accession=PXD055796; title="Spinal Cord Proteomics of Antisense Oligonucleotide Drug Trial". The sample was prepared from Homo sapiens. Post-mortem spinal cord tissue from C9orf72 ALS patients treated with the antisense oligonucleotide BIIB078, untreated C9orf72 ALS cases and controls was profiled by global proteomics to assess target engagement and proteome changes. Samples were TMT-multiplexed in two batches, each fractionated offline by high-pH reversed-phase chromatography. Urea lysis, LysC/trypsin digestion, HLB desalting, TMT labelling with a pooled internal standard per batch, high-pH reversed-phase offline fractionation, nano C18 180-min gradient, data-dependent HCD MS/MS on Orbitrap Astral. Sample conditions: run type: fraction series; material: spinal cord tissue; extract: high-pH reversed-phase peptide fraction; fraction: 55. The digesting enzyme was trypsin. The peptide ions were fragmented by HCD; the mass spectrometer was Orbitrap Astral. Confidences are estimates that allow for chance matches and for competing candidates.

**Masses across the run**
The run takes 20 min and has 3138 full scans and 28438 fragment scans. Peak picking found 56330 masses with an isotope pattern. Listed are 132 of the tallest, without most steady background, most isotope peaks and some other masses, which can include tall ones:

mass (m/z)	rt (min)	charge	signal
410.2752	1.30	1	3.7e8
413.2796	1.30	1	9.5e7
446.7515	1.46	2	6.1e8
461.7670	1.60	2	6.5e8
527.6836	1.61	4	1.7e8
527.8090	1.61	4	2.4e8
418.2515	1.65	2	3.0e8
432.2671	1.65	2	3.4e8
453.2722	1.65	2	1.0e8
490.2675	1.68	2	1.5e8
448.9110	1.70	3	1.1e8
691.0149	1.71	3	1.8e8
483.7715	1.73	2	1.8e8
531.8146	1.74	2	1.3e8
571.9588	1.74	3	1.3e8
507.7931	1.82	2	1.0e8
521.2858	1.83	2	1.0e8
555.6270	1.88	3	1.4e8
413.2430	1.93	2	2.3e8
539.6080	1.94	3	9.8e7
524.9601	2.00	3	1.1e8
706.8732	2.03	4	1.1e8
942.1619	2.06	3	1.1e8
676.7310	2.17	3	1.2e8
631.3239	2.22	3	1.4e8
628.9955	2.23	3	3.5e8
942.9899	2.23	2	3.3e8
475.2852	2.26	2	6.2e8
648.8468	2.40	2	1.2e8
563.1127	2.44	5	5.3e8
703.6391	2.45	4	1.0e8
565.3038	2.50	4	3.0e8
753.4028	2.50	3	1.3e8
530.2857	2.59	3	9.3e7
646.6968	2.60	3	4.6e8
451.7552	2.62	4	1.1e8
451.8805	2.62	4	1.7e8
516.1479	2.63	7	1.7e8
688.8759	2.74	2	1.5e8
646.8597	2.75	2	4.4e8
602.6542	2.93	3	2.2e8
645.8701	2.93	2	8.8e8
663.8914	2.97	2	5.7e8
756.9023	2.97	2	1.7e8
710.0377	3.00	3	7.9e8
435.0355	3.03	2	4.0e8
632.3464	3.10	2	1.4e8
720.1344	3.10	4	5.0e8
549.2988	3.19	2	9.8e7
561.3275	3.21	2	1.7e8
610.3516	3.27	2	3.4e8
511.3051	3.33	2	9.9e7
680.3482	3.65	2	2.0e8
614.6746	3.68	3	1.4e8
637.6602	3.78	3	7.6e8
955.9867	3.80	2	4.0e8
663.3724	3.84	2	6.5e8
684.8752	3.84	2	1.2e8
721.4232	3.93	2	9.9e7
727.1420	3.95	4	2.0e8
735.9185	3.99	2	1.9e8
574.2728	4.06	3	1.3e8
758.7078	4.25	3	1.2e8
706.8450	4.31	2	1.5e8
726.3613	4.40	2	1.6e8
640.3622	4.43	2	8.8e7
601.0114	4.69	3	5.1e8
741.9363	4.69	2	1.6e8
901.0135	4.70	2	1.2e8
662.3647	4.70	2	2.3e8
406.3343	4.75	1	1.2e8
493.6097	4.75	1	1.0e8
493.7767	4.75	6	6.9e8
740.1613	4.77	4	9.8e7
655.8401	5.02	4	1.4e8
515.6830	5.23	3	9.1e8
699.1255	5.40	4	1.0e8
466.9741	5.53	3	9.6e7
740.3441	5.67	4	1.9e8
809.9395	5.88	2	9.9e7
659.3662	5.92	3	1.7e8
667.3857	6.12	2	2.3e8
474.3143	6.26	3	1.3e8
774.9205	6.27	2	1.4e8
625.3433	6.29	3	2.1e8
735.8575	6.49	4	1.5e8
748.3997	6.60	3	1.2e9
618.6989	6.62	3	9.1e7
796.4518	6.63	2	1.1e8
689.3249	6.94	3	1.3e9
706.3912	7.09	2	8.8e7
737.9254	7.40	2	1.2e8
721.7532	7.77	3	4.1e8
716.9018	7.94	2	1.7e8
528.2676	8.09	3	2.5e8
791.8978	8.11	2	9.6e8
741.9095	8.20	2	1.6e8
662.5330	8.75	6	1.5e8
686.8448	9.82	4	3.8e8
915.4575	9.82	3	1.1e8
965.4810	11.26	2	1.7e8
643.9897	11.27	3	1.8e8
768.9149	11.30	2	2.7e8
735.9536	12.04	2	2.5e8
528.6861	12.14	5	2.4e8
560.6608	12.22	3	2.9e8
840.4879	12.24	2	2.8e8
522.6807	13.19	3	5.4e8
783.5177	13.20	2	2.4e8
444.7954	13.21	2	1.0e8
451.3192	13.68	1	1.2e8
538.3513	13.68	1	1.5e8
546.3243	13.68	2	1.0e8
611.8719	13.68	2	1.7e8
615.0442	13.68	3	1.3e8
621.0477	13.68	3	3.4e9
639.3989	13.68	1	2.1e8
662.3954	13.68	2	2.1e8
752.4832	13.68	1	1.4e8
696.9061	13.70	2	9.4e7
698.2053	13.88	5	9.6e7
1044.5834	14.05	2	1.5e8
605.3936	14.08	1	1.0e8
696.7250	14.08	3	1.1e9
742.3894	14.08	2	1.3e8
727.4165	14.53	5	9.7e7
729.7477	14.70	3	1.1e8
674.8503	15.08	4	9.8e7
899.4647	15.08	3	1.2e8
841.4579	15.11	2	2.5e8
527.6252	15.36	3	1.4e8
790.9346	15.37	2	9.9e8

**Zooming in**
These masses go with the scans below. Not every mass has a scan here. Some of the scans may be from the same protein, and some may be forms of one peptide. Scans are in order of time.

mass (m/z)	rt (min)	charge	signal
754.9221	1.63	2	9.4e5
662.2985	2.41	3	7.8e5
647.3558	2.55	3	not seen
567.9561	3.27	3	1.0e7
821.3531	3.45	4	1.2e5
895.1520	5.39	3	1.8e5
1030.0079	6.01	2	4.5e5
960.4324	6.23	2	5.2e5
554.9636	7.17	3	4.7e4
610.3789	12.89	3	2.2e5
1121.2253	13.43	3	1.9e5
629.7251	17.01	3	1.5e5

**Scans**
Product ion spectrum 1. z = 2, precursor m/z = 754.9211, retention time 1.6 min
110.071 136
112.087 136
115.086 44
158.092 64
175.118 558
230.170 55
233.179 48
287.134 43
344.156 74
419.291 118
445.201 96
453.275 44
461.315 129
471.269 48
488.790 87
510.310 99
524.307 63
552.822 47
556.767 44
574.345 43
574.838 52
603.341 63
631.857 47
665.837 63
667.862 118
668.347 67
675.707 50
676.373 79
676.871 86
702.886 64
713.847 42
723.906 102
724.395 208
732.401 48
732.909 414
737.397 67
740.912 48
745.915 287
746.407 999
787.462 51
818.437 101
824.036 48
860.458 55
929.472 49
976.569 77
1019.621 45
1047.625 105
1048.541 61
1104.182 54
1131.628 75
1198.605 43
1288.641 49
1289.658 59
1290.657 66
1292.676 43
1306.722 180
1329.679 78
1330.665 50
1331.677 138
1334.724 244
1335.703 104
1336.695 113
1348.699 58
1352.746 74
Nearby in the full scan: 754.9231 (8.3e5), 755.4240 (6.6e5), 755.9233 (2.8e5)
Matches: {"[TMTpro]-RTELTAATGER": "near certain"}
Source protein: Disco-interacting protein 2 homolog B (DIP2B, Q9P265)
Ions assigned:
110.071 136 unassigned
112.087 136 imm R-NH3
115.086 44 unassigned
158.092 64 y1-NH3
175.118 558 y1
230.170 55 unassigned
233.179 48 unassigned
287.134 43 y2-NH3
344.156 74 y3-NH3
419.291 118 unassigned
445.201 96 y4-NH3
453.275 44 b5^2
461.315 129 b1
471.269 48 unassigned
488.790 87 b6^2
510.310 99 unassigned
524.307 63 b7^2
552.822 47 unassigned
556.767 44 unassigned
574.345 43 unassigned
574.838 52 b8^2
603.341 63 b9^2
631.857 47 unassigned
665.837 63 unassigned
667.862 118 b10^2
668.347 67 unassigned
675.707 50 unassigned
676.373 79 unassigned
676.871 86 unassigned
702.886 64 unassigned
713.847 42 unassigned
723.906 102 unassigned
724.395 208 unassigned
732.401 48 unassigned
732.909 414 unassigned
737.397 67 unassigned
740.912 48 unassigned
745.915 287 p-H2O^2
746.407 999 p-NH3^2
787.462 51 b4-NH3
818.437 101 y8
824.036 48 unassigned
860.458 55 unassigned
929.472 49 y9-H2O
976.569 77 b6
1019.621 45 a7
1047.625 105 b7
1048.541 61 y10
1104.182 54 unassigned
1131.628 75 b8-NH3
1198.605 43 unassigned
1288.641 49 unassigned
1289.658 59 unassigned
1290.657 66 unassigned
1292.676 43 unassigned
1306.722 180 a10
1329.679 78 unassigned
1330.665 50 unassigned
1331.677 138 unassigned
1334.724 244 b10
1335.703 104 unassigned
1336.695 113 unassigned
1348.699 58 unassigned
1352.746 74 unassigned

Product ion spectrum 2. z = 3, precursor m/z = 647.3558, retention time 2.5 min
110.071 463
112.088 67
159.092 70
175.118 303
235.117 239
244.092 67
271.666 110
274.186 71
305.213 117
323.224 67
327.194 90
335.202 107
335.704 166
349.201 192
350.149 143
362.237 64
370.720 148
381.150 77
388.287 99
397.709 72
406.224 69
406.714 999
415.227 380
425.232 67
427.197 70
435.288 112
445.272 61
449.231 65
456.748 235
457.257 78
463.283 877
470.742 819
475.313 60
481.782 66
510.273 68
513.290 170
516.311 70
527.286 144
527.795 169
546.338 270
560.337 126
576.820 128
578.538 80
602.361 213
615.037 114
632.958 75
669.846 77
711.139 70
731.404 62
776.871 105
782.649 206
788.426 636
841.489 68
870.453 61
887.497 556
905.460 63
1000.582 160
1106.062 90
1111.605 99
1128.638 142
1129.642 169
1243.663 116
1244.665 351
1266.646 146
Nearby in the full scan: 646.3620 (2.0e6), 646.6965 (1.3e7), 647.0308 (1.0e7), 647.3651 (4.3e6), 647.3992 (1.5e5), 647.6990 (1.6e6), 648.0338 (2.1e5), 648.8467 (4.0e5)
Matches: {"[TMTpro]-GTPHDQLVGEQTVVR": "near certain"}
Source protein: Myotubularin-related protein 13 (SBF2, Q86WG5)
Ions assigned:
110.071 463 imm H
112.088 67 imm R-NH3
159.092 70 unassigned
175.118 303 y1
235.117 239 PH internal
244.092 67 DQ internal
271.666 110 unassigned
274.186 71 y2
305.213 117 intact tag
323.224 67 unassigned
327.194 90 unassigned
335.202 107 unassigned
335.704 166 unassigned
349.201 192 b4^2
350.149 143 unassigned
362.237 64 b1
370.720 148 unassigned
381.150 77 HDQ internal
388.287 99 unassigned
397.709 72 b5-H2O^2
406.224 69 unassigned
406.714 999 b5^2
415.227 380 unassigned
425.232 67 unassigned
427.197 70 unassigned
435.288 112 a2
445.272 61 b2-H2O
449.231 65 unassigned
456.748 235 unassigned
457.257 78 unassigned
463.283 877 b2
470.742 819 b6^2
475.313 60 unassigned
481.782 66 unassigned
510.273 68 unassigned
513.290 170 unassigned
516.311 70 unassigned
527.286 144 b7^2
527.795 169 unassigned
546.338 270 unassigned
560.337 126 b3
576.820 128 b8^2
578.538 80 unassigned
602.361 213 y5
615.037 114 unassigned
632.958 75 unassigned
669.846 77 b10^2
711.139 70 unassigned
731.404 62 y6
776.871 105 unassigned
782.649 206 unassigned
788.426 636 y7
841.489 68 unassigned
870.453 61 unassigned
887.497 556 y8
905.460 63 unassigned
1000.582 160 y9
1106.062 90 unassigned
1111.605 99 y10-NH3
1128.638 142 y10
1129.642 169 y10 13C
1243.663 116 y11
1244.665 351 unassigned
1266.646 146 unassigned

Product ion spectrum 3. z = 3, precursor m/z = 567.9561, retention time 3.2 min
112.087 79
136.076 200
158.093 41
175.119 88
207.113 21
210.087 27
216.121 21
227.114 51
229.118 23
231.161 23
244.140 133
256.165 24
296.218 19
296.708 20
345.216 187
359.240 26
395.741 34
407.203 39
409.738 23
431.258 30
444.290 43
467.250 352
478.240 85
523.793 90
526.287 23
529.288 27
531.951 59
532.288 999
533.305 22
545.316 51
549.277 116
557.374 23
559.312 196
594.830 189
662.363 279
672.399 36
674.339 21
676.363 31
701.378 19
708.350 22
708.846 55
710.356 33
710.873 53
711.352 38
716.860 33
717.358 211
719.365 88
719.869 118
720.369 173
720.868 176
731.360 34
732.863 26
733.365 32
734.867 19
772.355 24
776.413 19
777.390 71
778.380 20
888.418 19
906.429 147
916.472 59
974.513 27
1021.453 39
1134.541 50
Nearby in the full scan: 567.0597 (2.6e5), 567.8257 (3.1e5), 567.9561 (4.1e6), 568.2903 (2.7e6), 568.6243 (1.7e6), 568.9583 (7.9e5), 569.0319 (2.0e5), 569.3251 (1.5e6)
Matches: {"[TMTpro]-EDLRDTFAAM[Oxidation]GR": "very likely"}
Source protein: Myosin regulatory light chain 11 (MYL11, Q96A32)
Ions assigned:
112.087 79 imm R-NH3
136.076 200 unassigned
158.093 41 y1-NH3
175.119 88 y1
207.113 21 unassigned
210.087 27 unassigned
216.121 21 unassigned
227.114 51 unassigned
229.118 23 unassigned
231.161 23 unassigned
244.140 133 unassigned
256.165 24 unassigned
296.218 19 unassigned
296.708 20 unassigned
345.216 187 unassigned
359.240 26 unassigned
395.741 34 unassigned
407.203 39 unassigned
409.738 23 b4^2
431.258 30 unassigned
444.290 43 unassigned
467.250 352 b5^2
478.240 85 unassigned
523.793 90 unassigned
526.287 23 unassigned
529.288 27 unassigned
531.951 59 unassigned
532.288 999 unassigned
533.305 22 unassigned
545.316 51 unassigned
549.277 116 b2
557.374 23 unassigned
559.312 196 unassigned
594.830 189 unassigned
662.363 279 b3
672.399 36 unassigned
674.339 21 unassigned
676.363 31 unassigned
701.378 19 unassigned
708.350 22 unassigned
708.846 55 unassigned
710.356 33 unassigned
710.873 53 unassigned
711.352 38 unassigned
716.860 33 unassigned
717.358 211 unassigned
719.365 88 unassigned
719.869 118 unassigned
720.369 173 unassigned
720.868 176 unassigned
731.360 34 unassigned
732.863 26 unassigned
733.365 32 unassigned
734.867 19 unassigned
772.355 24 unassigned
776.413 19 unassigned
777.390 71 unassigned
778.380 20 unassigned
888.418 19 unassigned
906.429 147 unassigned
916.472 59 b5-NH3
974.513 27 unassigned
1021.453 39 unassigned
1134.541 50 unassigned

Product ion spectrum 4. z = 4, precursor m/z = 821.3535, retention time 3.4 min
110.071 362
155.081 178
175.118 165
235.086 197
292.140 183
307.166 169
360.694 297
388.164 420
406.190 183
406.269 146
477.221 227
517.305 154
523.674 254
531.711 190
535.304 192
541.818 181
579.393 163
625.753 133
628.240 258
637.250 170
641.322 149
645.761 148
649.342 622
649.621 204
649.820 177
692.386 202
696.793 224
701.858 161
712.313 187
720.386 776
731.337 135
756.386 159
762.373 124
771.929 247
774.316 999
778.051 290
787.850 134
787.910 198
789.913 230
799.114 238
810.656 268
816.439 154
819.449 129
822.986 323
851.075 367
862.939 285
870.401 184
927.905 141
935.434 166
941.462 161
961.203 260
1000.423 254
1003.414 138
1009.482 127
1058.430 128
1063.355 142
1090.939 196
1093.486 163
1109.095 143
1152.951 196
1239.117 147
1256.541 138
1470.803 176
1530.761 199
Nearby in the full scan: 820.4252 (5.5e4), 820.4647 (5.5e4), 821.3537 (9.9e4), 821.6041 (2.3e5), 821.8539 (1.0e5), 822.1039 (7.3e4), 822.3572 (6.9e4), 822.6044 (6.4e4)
Matches: {"[TMTpro]-TENAVC[Carbamidomethyl]GC[Carbamidomethyl]SPGHFC[Carbamidomethyl]IVQDGDHC[Carbamidomethyl]AAC[Carbamidomethyl]R": "very likely"}
Source protein: Tumor necrosis factor receptor superfamily member 14 (TNFRSF14, Q92956)
Ions assigned:
110.071 362 imm H
155.081 178 unassigned
175.118 165 y1
235.086 197 unassigned
292.140 183 PGH internal
307.166 169 unassigned
360.694 297 unassigned
388.164 420 AVC[Carbamidomethyl]G internal
406.190 183 y3
406.269 146 b1
477.221 227 y4
517.305 154 unassigned
523.674 254 unassigned
531.711 190 unassigned
535.304 192 b2
541.818 181 unassigned
579.393 163 unassigned
625.753 133 unassigned
628.240 258 unassigned
637.250 170 y5
641.322 149 unassigned
645.761 148 unassigned
649.342 622 b3
649.621 204 unassigned
649.820 177 unassigned
692.386 202 a4
696.793 224 unassigned
701.858 161 unassigned
712.313 187 unassigned
720.386 776 b4
731.337 135 unassigned
756.386 159 unassigned
762.373 124 unassigned
771.929 247 unassigned
774.316 999 y6
778.051 290 unassigned
787.850 134 b12^2
787.910 198 unassigned
789.913 230 unassigned
799.114 238 unassigned
810.656 268 unassigned
816.439 154 unassigned
819.449 129 b5
822.986 323 unassigned
851.075 367 unassigned
862.939 285 unassigned
870.401 184 unassigned
927.905 141 unassigned
935.434 166 unassigned
941.462 161 unassigned
961.203 260 unassigned
1000.423 254 y17^2
1003.414 138 unassigned
1009.482 127 unassigned
1058.430 128 unassigned
1063.355 142 unassigned
1090.939 196 unassigned
1093.486 163 unassigned
1109.095 143 unassigned
1152.951 196 unassigned
1239.117 147 unassigned
1256.541 138 unassigned
1470.803 176 unassigned
1530.761 199 unassigned

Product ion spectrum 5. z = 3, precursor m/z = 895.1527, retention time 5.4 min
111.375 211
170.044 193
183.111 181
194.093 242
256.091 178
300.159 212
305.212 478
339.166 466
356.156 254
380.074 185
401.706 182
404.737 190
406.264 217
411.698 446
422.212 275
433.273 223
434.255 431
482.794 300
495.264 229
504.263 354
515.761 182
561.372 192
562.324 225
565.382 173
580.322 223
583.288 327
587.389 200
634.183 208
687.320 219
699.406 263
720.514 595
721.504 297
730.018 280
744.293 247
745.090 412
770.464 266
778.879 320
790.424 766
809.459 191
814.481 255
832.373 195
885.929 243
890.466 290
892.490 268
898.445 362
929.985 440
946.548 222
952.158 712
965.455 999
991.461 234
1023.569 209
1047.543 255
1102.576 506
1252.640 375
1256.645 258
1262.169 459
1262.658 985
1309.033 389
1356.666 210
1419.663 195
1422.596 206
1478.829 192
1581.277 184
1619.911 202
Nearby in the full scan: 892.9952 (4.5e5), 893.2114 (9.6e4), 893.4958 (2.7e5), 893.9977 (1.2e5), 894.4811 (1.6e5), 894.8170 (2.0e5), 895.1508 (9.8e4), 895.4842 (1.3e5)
Matches: {"[TMTpro]-EQLDQAGSANQALSEDIRK[TMTpro] via the M+2 peak": "toss-up"}
Source protein: Rootletin (CROCC, Q5TZA2), if the peptide is right
Ions assigned:
111.375 211 unassigned
170.044 193 unassigned
183.111 181 unassigned
194.093 242 unassigned
256.091 178 unassigned
300.159 212 unassigned
305.212 478 unassigned
339.166 466 unassigned
356.156 254 unassigned
380.074 185 unassigned
401.706 182 unassigned
404.737 190 unassigned
406.264 217 a1
411.698 446 unassigned
422.212 275 unassigned
433.273 223 unassigned
434.255 431 b1
482.794 300 y5^2
495.264 229 unassigned
504.263 354 unassigned
515.761 182 unassigned
561.372 192 unassigned
562.324 225 b2
565.382 173 unassigned
580.322 223 unassigned
583.288 327 unassigned
587.389 200 unassigned
634.183 208 unassigned
687.320 219 unassigned
699.406 263 unassigned
720.514 595 y3
721.504 297 unassigned
730.018 280 unassigned
744.293 247 unassigned
745.090 412 unassigned
770.464 266 unassigned
778.879 320 unassigned
790.424 766 b4
809.459 191 y12-H2O^2
814.481 255 unassigned
832.373 195 unassigned
885.929 243 unassigned
890.466 290 unassigned
892.490 268 unassigned
898.445 362 unassigned
929.985 440 unassigned
946.548 222 y5-H2O
952.158 712 unassigned
965.455 999 unassigned
991.461 234 unassigned
1023.569 209 unassigned
1047.543 255 unassigned
1102.576 506 unassigned
1252.640 375 unassigned
1256.645 258 unassigned
1262.169 459 unassigned
1262.658 985 unassigned
1309.033 389 unassigned
1356.666 210 unassigned
1419.663 195 unassigned
1422.596 206 unassigned
1478.829 192 unassigned
1581.277 184 unassigned
1619.911 202 unassigned

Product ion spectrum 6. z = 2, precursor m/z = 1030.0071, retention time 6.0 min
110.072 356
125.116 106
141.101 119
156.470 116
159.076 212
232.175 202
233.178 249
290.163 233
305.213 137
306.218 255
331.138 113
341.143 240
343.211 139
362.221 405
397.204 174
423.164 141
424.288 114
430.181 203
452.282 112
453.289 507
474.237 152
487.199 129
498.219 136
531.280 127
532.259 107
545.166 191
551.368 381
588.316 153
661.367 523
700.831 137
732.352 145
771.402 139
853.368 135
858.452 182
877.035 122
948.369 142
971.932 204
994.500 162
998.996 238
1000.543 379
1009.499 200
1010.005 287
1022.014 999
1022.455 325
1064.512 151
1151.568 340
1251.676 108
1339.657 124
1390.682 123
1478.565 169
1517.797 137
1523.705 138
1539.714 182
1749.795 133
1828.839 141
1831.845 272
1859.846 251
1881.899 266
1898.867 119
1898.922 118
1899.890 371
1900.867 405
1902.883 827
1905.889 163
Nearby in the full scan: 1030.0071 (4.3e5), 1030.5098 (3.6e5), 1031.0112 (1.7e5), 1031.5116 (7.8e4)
Matches: {"[TMTpro]-FSNQETC[Carbamidomethyl]VEIGESVR": "toss-up"}
Source protein: Ribose-phosphate pyrophosphokinase 1 (PRPS1, P60891), if the peptide is right
Ions assigned:
110.072 356 unassigned
125.116 106 unassigned
141.101 119 unassigned
156.470 116 unassigned
159.076 212 unassigned
232.175 202 unassigned
233.178 249 unassigned
290.163 233 unassigned
305.213 137 intact tag
306.218 255 unassigned
331.138 113 unassigned
341.143 240 unassigned
343.211 139 y3-H2O
362.221 405 unassigned
397.204 174 unassigned
423.164 141 unassigned
424.288 114 a1
430.181 203 unassigned
452.282 112 b1
453.289 507 unassigned
474.237 152 unassigned
487.199 129 unassigned
498.219 136 unassigned
531.280 127 unassigned
532.259 107 unassigned
545.166 191 unassigned
551.368 381 unassigned
588.316 153 unassigned
661.367 523 unassigned
700.831 137 unassigned
732.352 145 unassigned
771.402 139 y7-H2O
853.368 135 unassigned
858.452 182 unassigned
877.035 122 unassigned
948.369 142 unassigned
971.932 204 unassigned
994.500 162 unassigned
998.996 238 unassigned
1000.543 379 unassigned
1009.499 200 unassigned
1010.005 287 unassigned
1022.014 999 unassigned
1022.455 325 unassigned
1064.512 151 unassigned
1151.568 340 unassigned
1251.676 108 unassigned
1339.657 124 unassigned
1390.682 123 unassigned
1478.565 169 unassigned
1517.797 137 unassigned
1523.705 138 unassigned
1539.714 182 unassigned
1749.795 133 unassigned
1828.839 141 unassigned
1831.845 272 unassigned
1859.846 251 unassigned
1881.899 266 unassigned
1898.867 119 unassigned
1898.922 118 unassigned
1899.890 371 unassigned
1900.867 405 unassigned
1902.883 827 unassigned
1905.889 163 unassigned

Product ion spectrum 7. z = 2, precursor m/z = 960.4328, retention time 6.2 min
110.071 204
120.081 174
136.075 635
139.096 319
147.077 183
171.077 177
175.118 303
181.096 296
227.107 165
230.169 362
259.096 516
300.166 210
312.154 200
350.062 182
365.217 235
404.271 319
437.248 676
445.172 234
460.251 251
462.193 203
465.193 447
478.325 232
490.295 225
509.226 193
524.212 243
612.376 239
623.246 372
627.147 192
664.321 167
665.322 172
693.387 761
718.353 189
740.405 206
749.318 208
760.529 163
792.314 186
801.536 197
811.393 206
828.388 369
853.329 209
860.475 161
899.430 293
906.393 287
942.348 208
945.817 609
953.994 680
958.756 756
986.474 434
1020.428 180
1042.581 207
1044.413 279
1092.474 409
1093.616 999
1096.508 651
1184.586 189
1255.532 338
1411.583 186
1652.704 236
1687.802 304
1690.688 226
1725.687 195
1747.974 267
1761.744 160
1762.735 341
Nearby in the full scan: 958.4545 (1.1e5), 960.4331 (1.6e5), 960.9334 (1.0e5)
Matches: {"[TMTpro]-C[Carbamidomethyl]AEYWPSMEEGTR": "very likely"}
Source protein: Receptor-type tyrosine-protein phosphatase C (PTPRC, P08575)
Ions assigned:
110.071 204 unassigned
120.081 174 unassigned
136.075 635 imm Y
139.096 319 unassigned
147.077 183 unassigned
171.077 177 unassigned
175.118 303 y1
181.096 296 unassigned
227.107 165 unassigned
230.169 362 unassigned
259.096 516 unassigned
300.166 210 unassigned
312.154 200 unassigned
350.062 182 unassigned
365.217 235 unassigned
404.271 319 unassigned
437.248 676 a1
445.172 234 unassigned
460.251 251 unassigned
462.193 203 unassigned
465.193 447 unassigned
478.325 232 unassigned
490.295 225 unassigned
509.226 193 unassigned
524.212 243 unassigned
612.376 239 unassigned
623.246 372 unassigned
627.147 192 unassigned
664.321 167 unassigned
665.322 172 b3
693.387 761 unassigned
718.353 189 unassigned
740.405 206 unassigned
749.318 208 unassigned
760.529 163 unassigned
792.314 186 y7-NH3
801.536 197 unassigned
811.393 206 unassigned
828.388 369 b4
853.329 209 unassigned
860.475 161 unassigned
899.430 293 unassigned
906.393 287 y8
942.348 208 unassigned
945.817 609 unassigned
953.994 680 unassigned
958.756 756 unassigned
986.474 434 unassigned
1020.428 180 unassigned
1042.581 207 unassigned
1044.413 279 unassigned
1092.474 409 y9
1093.616 999 unassigned
1096.508 651 unassigned
1184.586 189 unassigned
1255.532 338 y10
1411.583 186 unassigned
1652.704 236 unassigned
1687.802 304 unassigned
1690.688 226 unassigned
1725.687 195 unassigned
1747.974 267 unassigned
1761.744 160 unassigned
1762.735 341 unassigned

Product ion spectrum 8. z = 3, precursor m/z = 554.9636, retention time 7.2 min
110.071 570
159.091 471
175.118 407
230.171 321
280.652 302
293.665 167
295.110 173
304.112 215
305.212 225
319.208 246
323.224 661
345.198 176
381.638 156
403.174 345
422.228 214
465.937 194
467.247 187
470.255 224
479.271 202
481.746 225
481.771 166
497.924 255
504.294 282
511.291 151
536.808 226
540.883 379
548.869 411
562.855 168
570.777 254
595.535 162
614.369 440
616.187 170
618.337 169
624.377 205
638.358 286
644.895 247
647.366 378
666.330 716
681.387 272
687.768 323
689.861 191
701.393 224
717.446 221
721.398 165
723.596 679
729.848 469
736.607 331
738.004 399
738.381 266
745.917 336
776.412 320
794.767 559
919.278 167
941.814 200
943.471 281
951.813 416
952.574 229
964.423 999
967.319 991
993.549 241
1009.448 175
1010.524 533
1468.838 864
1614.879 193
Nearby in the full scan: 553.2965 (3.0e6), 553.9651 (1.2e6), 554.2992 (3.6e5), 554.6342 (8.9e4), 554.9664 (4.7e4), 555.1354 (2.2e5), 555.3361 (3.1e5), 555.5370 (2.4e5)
Matches: {"[TMTpro]-AVDGEWQIVGER": "very likely"}
Source protein: Immunoglobulin superfamily member 3 (IGSF3, O75054)
Ions assigned:
110.071 570 unassigned
159.091 471 imm W
175.118 407 y1
230.171 321 unassigned
280.652 302 unassigned
293.665 167 unassigned
295.110 173 unassigned
304.112 215 unassigned
305.212 225 unassigned
319.208 246 unassigned
323.224 661 unassigned
345.198 176 unassigned
381.638 156 unassigned
403.174 345 unassigned
422.228 214 unassigned
465.937 194 unassigned
467.247 187 unassigned
470.255 224 unassigned
479.271 202 unassigned
481.746 225 unassigned
481.771 166 unassigned
497.924 255 unassigned
504.294 282 unassigned
511.291 151 unassigned
536.808 226 unassigned
540.883 379 unassigned
548.869 411 unassigned
562.855 168 unassigned
570.777 254 unassigned
595.535 162 unassigned
614.369 440 unassigned
616.187 170 unassigned
618.337 169 unassigned
624.377 205 unassigned
638.358 286 unassigned
644.895 247 unassigned
647.366 378 b4
666.330 716 unassigned
681.387 272 unassigned
687.768 323 unassigned
689.861 191 unassigned
701.393 224 y6
717.446 221 unassigned
721.398 165 unassigned
723.596 679 unassigned
729.848 469 unassigned
736.607 331 unassigned
738.004 399 unassigned
738.381 266 unassigned
745.917 336 unassigned
776.412 320 b5
794.767 559 unassigned
919.278 167 unassigned
941.814 200 unassigned
943.471 281 unassigned
951.813 416 unassigned
952.574 229 unassigned
964.423 999 unassigned
967.319 991 unassigned
993.549 241 unassigned
1009.448 175 unassigned
1010.524 533 unassigned
1468.838 864 unassigned
1614.879 193 unassigned

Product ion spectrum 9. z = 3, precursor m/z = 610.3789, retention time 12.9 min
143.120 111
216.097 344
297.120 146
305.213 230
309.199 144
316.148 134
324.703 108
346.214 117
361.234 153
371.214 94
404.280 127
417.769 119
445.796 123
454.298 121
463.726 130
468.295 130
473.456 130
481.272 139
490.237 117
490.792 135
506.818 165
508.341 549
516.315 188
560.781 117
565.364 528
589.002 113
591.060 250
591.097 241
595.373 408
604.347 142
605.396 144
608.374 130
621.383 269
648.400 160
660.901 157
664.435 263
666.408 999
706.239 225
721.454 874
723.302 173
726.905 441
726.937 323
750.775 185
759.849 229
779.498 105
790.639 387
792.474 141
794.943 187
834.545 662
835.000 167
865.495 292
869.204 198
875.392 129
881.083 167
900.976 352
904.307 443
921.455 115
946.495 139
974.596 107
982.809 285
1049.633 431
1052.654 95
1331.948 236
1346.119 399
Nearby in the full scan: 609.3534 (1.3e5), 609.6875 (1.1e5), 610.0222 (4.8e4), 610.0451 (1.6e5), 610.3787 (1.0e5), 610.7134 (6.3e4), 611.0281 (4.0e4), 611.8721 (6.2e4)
Matches: {"[TMTpro]-FLVGLTGGIASGK[TMTpro] via the M+1 peak": "near certain"}
Source protein: Dephospho-CoA kinase domain-containing protein (DCAKD, Q8WVC6)
Ions assigned:
143.120 111 unassigned
216.097 344 TGG internal
297.120 146 unassigned
305.213 230 intact tag
309.199 144 unassigned
316.148 134 unassigned
324.703 108 y4-H2O^2
346.214 117 unassigned
361.234 153 unassigned
371.214 94 unassigned
404.280 127 unassigned
417.769 119 unassigned
445.796 123 unassigned
454.298 121 unassigned
463.726 130 unassigned
468.295 130 unassigned
473.456 130 unassigned
481.272 139 unassigned
490.237 117 unassigned
490.792 135 unassigned
506.818 165 unassigned
508.341 549 y2
516.315 188 unassigned
560.781 117 unassigned
565.364 528 b2
589.002 113 unassigned
591.060 250 unassigned
591.097 241 unassigned
595.373 408 y3
604.347 142 unassigned
605.396 144 unassigned
608.374 130 unassigned
621.383 269 unassigned
648.400 160 y4-H2O
660.901 157 unassigned
664.435 263 b3
666.408 999 y4
706.239 225 unassigned
721.454 874 b4
723.302 173 unassigned
726.905 441 unassigned
726.937 323 unassigned
750.775 185 unassigned
759.849 229 unassigned
779.498 105 y5
790.639 387 unassigned
792.474 141 unassigned
794.943 187 unassigned
834.545 662 b5
835.000 167 unassigned
865.495 292 unassigned
869.204 198 unassigned
875.392 129 unassigned
881.083 167 unassigned
900.976 352 unassigned
904.307 443 unassigned
921.455 115 unassigned
946.495 139 unassigned
974.596 107 b7-H2O
982.809 285 unassigned
1049.633 431 b8
1052.654 95 unassigned
1331.948 236 unassigned
1346.119 399 unassigned

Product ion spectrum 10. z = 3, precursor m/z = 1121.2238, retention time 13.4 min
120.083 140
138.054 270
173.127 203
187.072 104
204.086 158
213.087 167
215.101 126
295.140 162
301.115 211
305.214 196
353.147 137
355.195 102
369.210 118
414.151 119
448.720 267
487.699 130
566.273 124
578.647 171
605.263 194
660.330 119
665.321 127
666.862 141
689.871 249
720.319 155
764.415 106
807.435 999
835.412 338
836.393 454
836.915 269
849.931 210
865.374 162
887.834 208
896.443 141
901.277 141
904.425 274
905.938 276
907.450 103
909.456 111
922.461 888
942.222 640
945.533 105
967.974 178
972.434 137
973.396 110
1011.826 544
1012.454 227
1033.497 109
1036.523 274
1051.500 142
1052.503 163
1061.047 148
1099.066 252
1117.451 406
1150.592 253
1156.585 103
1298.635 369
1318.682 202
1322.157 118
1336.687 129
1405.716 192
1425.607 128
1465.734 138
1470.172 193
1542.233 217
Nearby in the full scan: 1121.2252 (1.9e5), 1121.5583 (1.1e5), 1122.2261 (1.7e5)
Matches: {"[TMTpro]-QTADDSLSLTSPNTESIFVEDPYTASLR": "toss-up"}
Source protein: Rho guanine nucleotide exchange factor 18 (ARHGEF18, Q6ZSZ5), if the peptide is right
Ions assigned:
120.083 140 imm F
138.054 270 unassigned
173.127 203 unassigned
187.072 104 unassigned
204.086 158 unassigned
213.087 167 unassigned
215.101 126 unassigned
295.140 162 unassigned
301.115 211 unassigned
305.214 196 intact tag
353.147 137 unassigned
355.195 102 unassigned
369.210 118 unassigned
414.151 119 unassigned
448.720 267 unassigned
487.699 130 unassigned
566.273 124 unassigned
578.647 171 unassigned
605.263 194 unassigned
660.330 119 unassigned
665.321 127 unassigned
666.862 141 unassigned
689.871 249 unassigned
720.319 155 unassigned
764.415 106 unassigned
807.435 999 y7
835.412 338 b5
836.393 454 unassigned
836.915 269 unassigned
849.931 210 unassigned
865.374 162 unassigned
887.834 208 unassigned
896.443 141 unassigned
901.277 141 unassigned
904.425 274 b6-H2O
905.938 276 unassigned
907.450 103 unassigned
909.456 111 unassigned
922.461 888 b6
942.222 640 unassigned
945.533 105 unassigned
967.974 178 unassigned
972.434 137 unassigned
973.396 110 unassigned
1011.826 544 unassigned
1012.454 227 unassigned
1033.497 109 y9-H2O
1036.523 274 unassigned
1051.500 142 y9
1052.503 163 y9 13C
1061.047 148 unassigned
1099.066 252 unassigned
1117.451 406 unassigned
1150.592 253 y10
1156.585 103 unassigned
1298.635 369 unassigned
1318.682 202 b10-H2O
1322.157 118 unassigned
1336.687 129 b10
1405.716 192 b11-H2O
1425.607 128 unassigned
1465.734 138 unassigned
1470.172 193 unassigned
1542.233 217 unassigned

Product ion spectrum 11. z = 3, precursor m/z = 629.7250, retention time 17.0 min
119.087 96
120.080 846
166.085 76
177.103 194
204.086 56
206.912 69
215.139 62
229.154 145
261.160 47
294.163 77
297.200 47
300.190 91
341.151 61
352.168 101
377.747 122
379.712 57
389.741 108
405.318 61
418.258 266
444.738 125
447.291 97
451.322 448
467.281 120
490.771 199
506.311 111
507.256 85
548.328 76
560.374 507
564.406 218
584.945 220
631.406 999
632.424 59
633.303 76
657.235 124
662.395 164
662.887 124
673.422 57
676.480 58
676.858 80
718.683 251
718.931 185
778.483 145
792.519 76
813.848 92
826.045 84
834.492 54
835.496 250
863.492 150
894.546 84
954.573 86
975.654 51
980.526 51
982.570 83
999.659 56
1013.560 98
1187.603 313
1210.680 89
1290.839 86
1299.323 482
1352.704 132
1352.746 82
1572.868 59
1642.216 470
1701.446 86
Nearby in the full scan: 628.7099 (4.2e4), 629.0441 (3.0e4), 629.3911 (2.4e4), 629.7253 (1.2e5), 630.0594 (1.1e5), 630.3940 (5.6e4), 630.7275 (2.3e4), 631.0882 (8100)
Matches: {"[TMTpro]-AALAFGFLDLLK[TMTpro]": "near certain"}
Source protein: Integrator complex subunit 14 (INTS14, Q96SY0)
Ions assigned:
119.087 96 unassigned
120.080 846 imm F
166.085 76 unassigned
177.103 194 unassigned
204.086 56 unassigned
206.912 69 unassigned
215.139 62 unassigned
229.154 145 unassigned
261.160 47 unassigned
294.163 77 unassigned
297.200 47 unassigned
300.190 91 unassigned
341.151 61 unassigned
352.168 101 FGF internal
377.747 122 unassigned
379.712 57 unassigned
389.741 108 unassigned
405.318 61 unassigned
418.258 266 unassigned
444.738 125 unassigned
447.291 97 b2
451.322 448 y1
467.281 120 unassigned
490.771 199 unassigned
506.311 111 unassigned
507.256 85 unassigned
548.328 76 unassigned
560.374 507 b3
564.406 218 y2
584.945 220 unassigned
631.406 999 b4
632.424 59 unassigned
633.303 76 unassigned
657.235 124 unassigned
662.395 164 unassigned
662.887 124 unassigned
673.422 57 unassigned
676.480 58 unassigned
676.858 80 unassigned
718.683 251 unassigned
718.931 185 unassigned
778.483 145 b5
792.519 76 y4
813.848 92 unassigned
826.045 84 unassigned
834.492 54 unassigned
835.496 250 b6
863.492 150 unassigned
894.546 84 unassigned
954.573 86 a7
975.654 51 unassigned
980.526 51 unassigned
982.570 83 b7
999.659 56 unassigned
1013.560 98 unassigned
1187.603 313 unassigned
1210.680 89 b9
1290.839 86 unassigned
1299.323 482 unassigned
1352.704 132 unassigned
1352.746 82 unassigned
1572.868 59 unassigned
1642.216 470 unassigned
1701.446 86 unassigned

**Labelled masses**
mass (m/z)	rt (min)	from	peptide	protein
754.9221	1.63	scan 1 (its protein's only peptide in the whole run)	[TMTpro]-RTELTAATGER	DIP2B (rests on one peptide)
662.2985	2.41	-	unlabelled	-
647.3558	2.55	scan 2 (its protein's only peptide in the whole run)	[TMTpro]-GTPHDQLVGEQTVVR	SBF2 (rests on one peptide)
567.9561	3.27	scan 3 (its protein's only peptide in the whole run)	[TMTpro]-EDLRDTFAAM[Oxidation]GR	MYL11 (rests on one peptide)
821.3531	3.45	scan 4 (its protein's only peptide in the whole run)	[TMTpro]-TENAVC[Carbamidomethyl]GC[Carbamidomethyl]SPGHFC[Carbamidomethyl]IVQDGDHC[Carbamidomethyl]AAC[Carbamidomethyl]R	TNFRSF14 (rests on one peptide)
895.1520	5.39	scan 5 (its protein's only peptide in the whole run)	[TMTpro]-EQLDQAGSANQALSEDIRK[TMTpro] via the M+2 peak (uncertain)	CROCC, if the peptide is right (rests on one peptide)
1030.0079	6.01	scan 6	[TMTpro]-FSNQETC[Carbamidomethyl]VEIGESVR (uncertain)	PRPS1, if the peptide is right
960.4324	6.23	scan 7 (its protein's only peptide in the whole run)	[TMTpro]-C[Carbamidomethyl]AEYWPSMEEGTR	PTPRC (rests on one peptide)
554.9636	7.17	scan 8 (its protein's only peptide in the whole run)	[TMTpro]-AVDGEWQIVGER	IGSF3 (rests on one peptide)
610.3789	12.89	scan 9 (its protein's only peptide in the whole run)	[TMTpro]-FLVGLTGGIASGK[TMTpro] via the M+1 peak	DCAKD (rests on one peptide)
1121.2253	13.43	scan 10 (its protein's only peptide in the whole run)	[TMTpro]-QTADDSLSLTSPNTESIFVEDPYTASLR (uncertain)	ARHGEF18, if the peptide is right (rests on one peptide)
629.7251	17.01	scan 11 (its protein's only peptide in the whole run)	[TMTpro]-AALAFGFLDLLK[TMTpro]	INTS14 (rests on one peptide)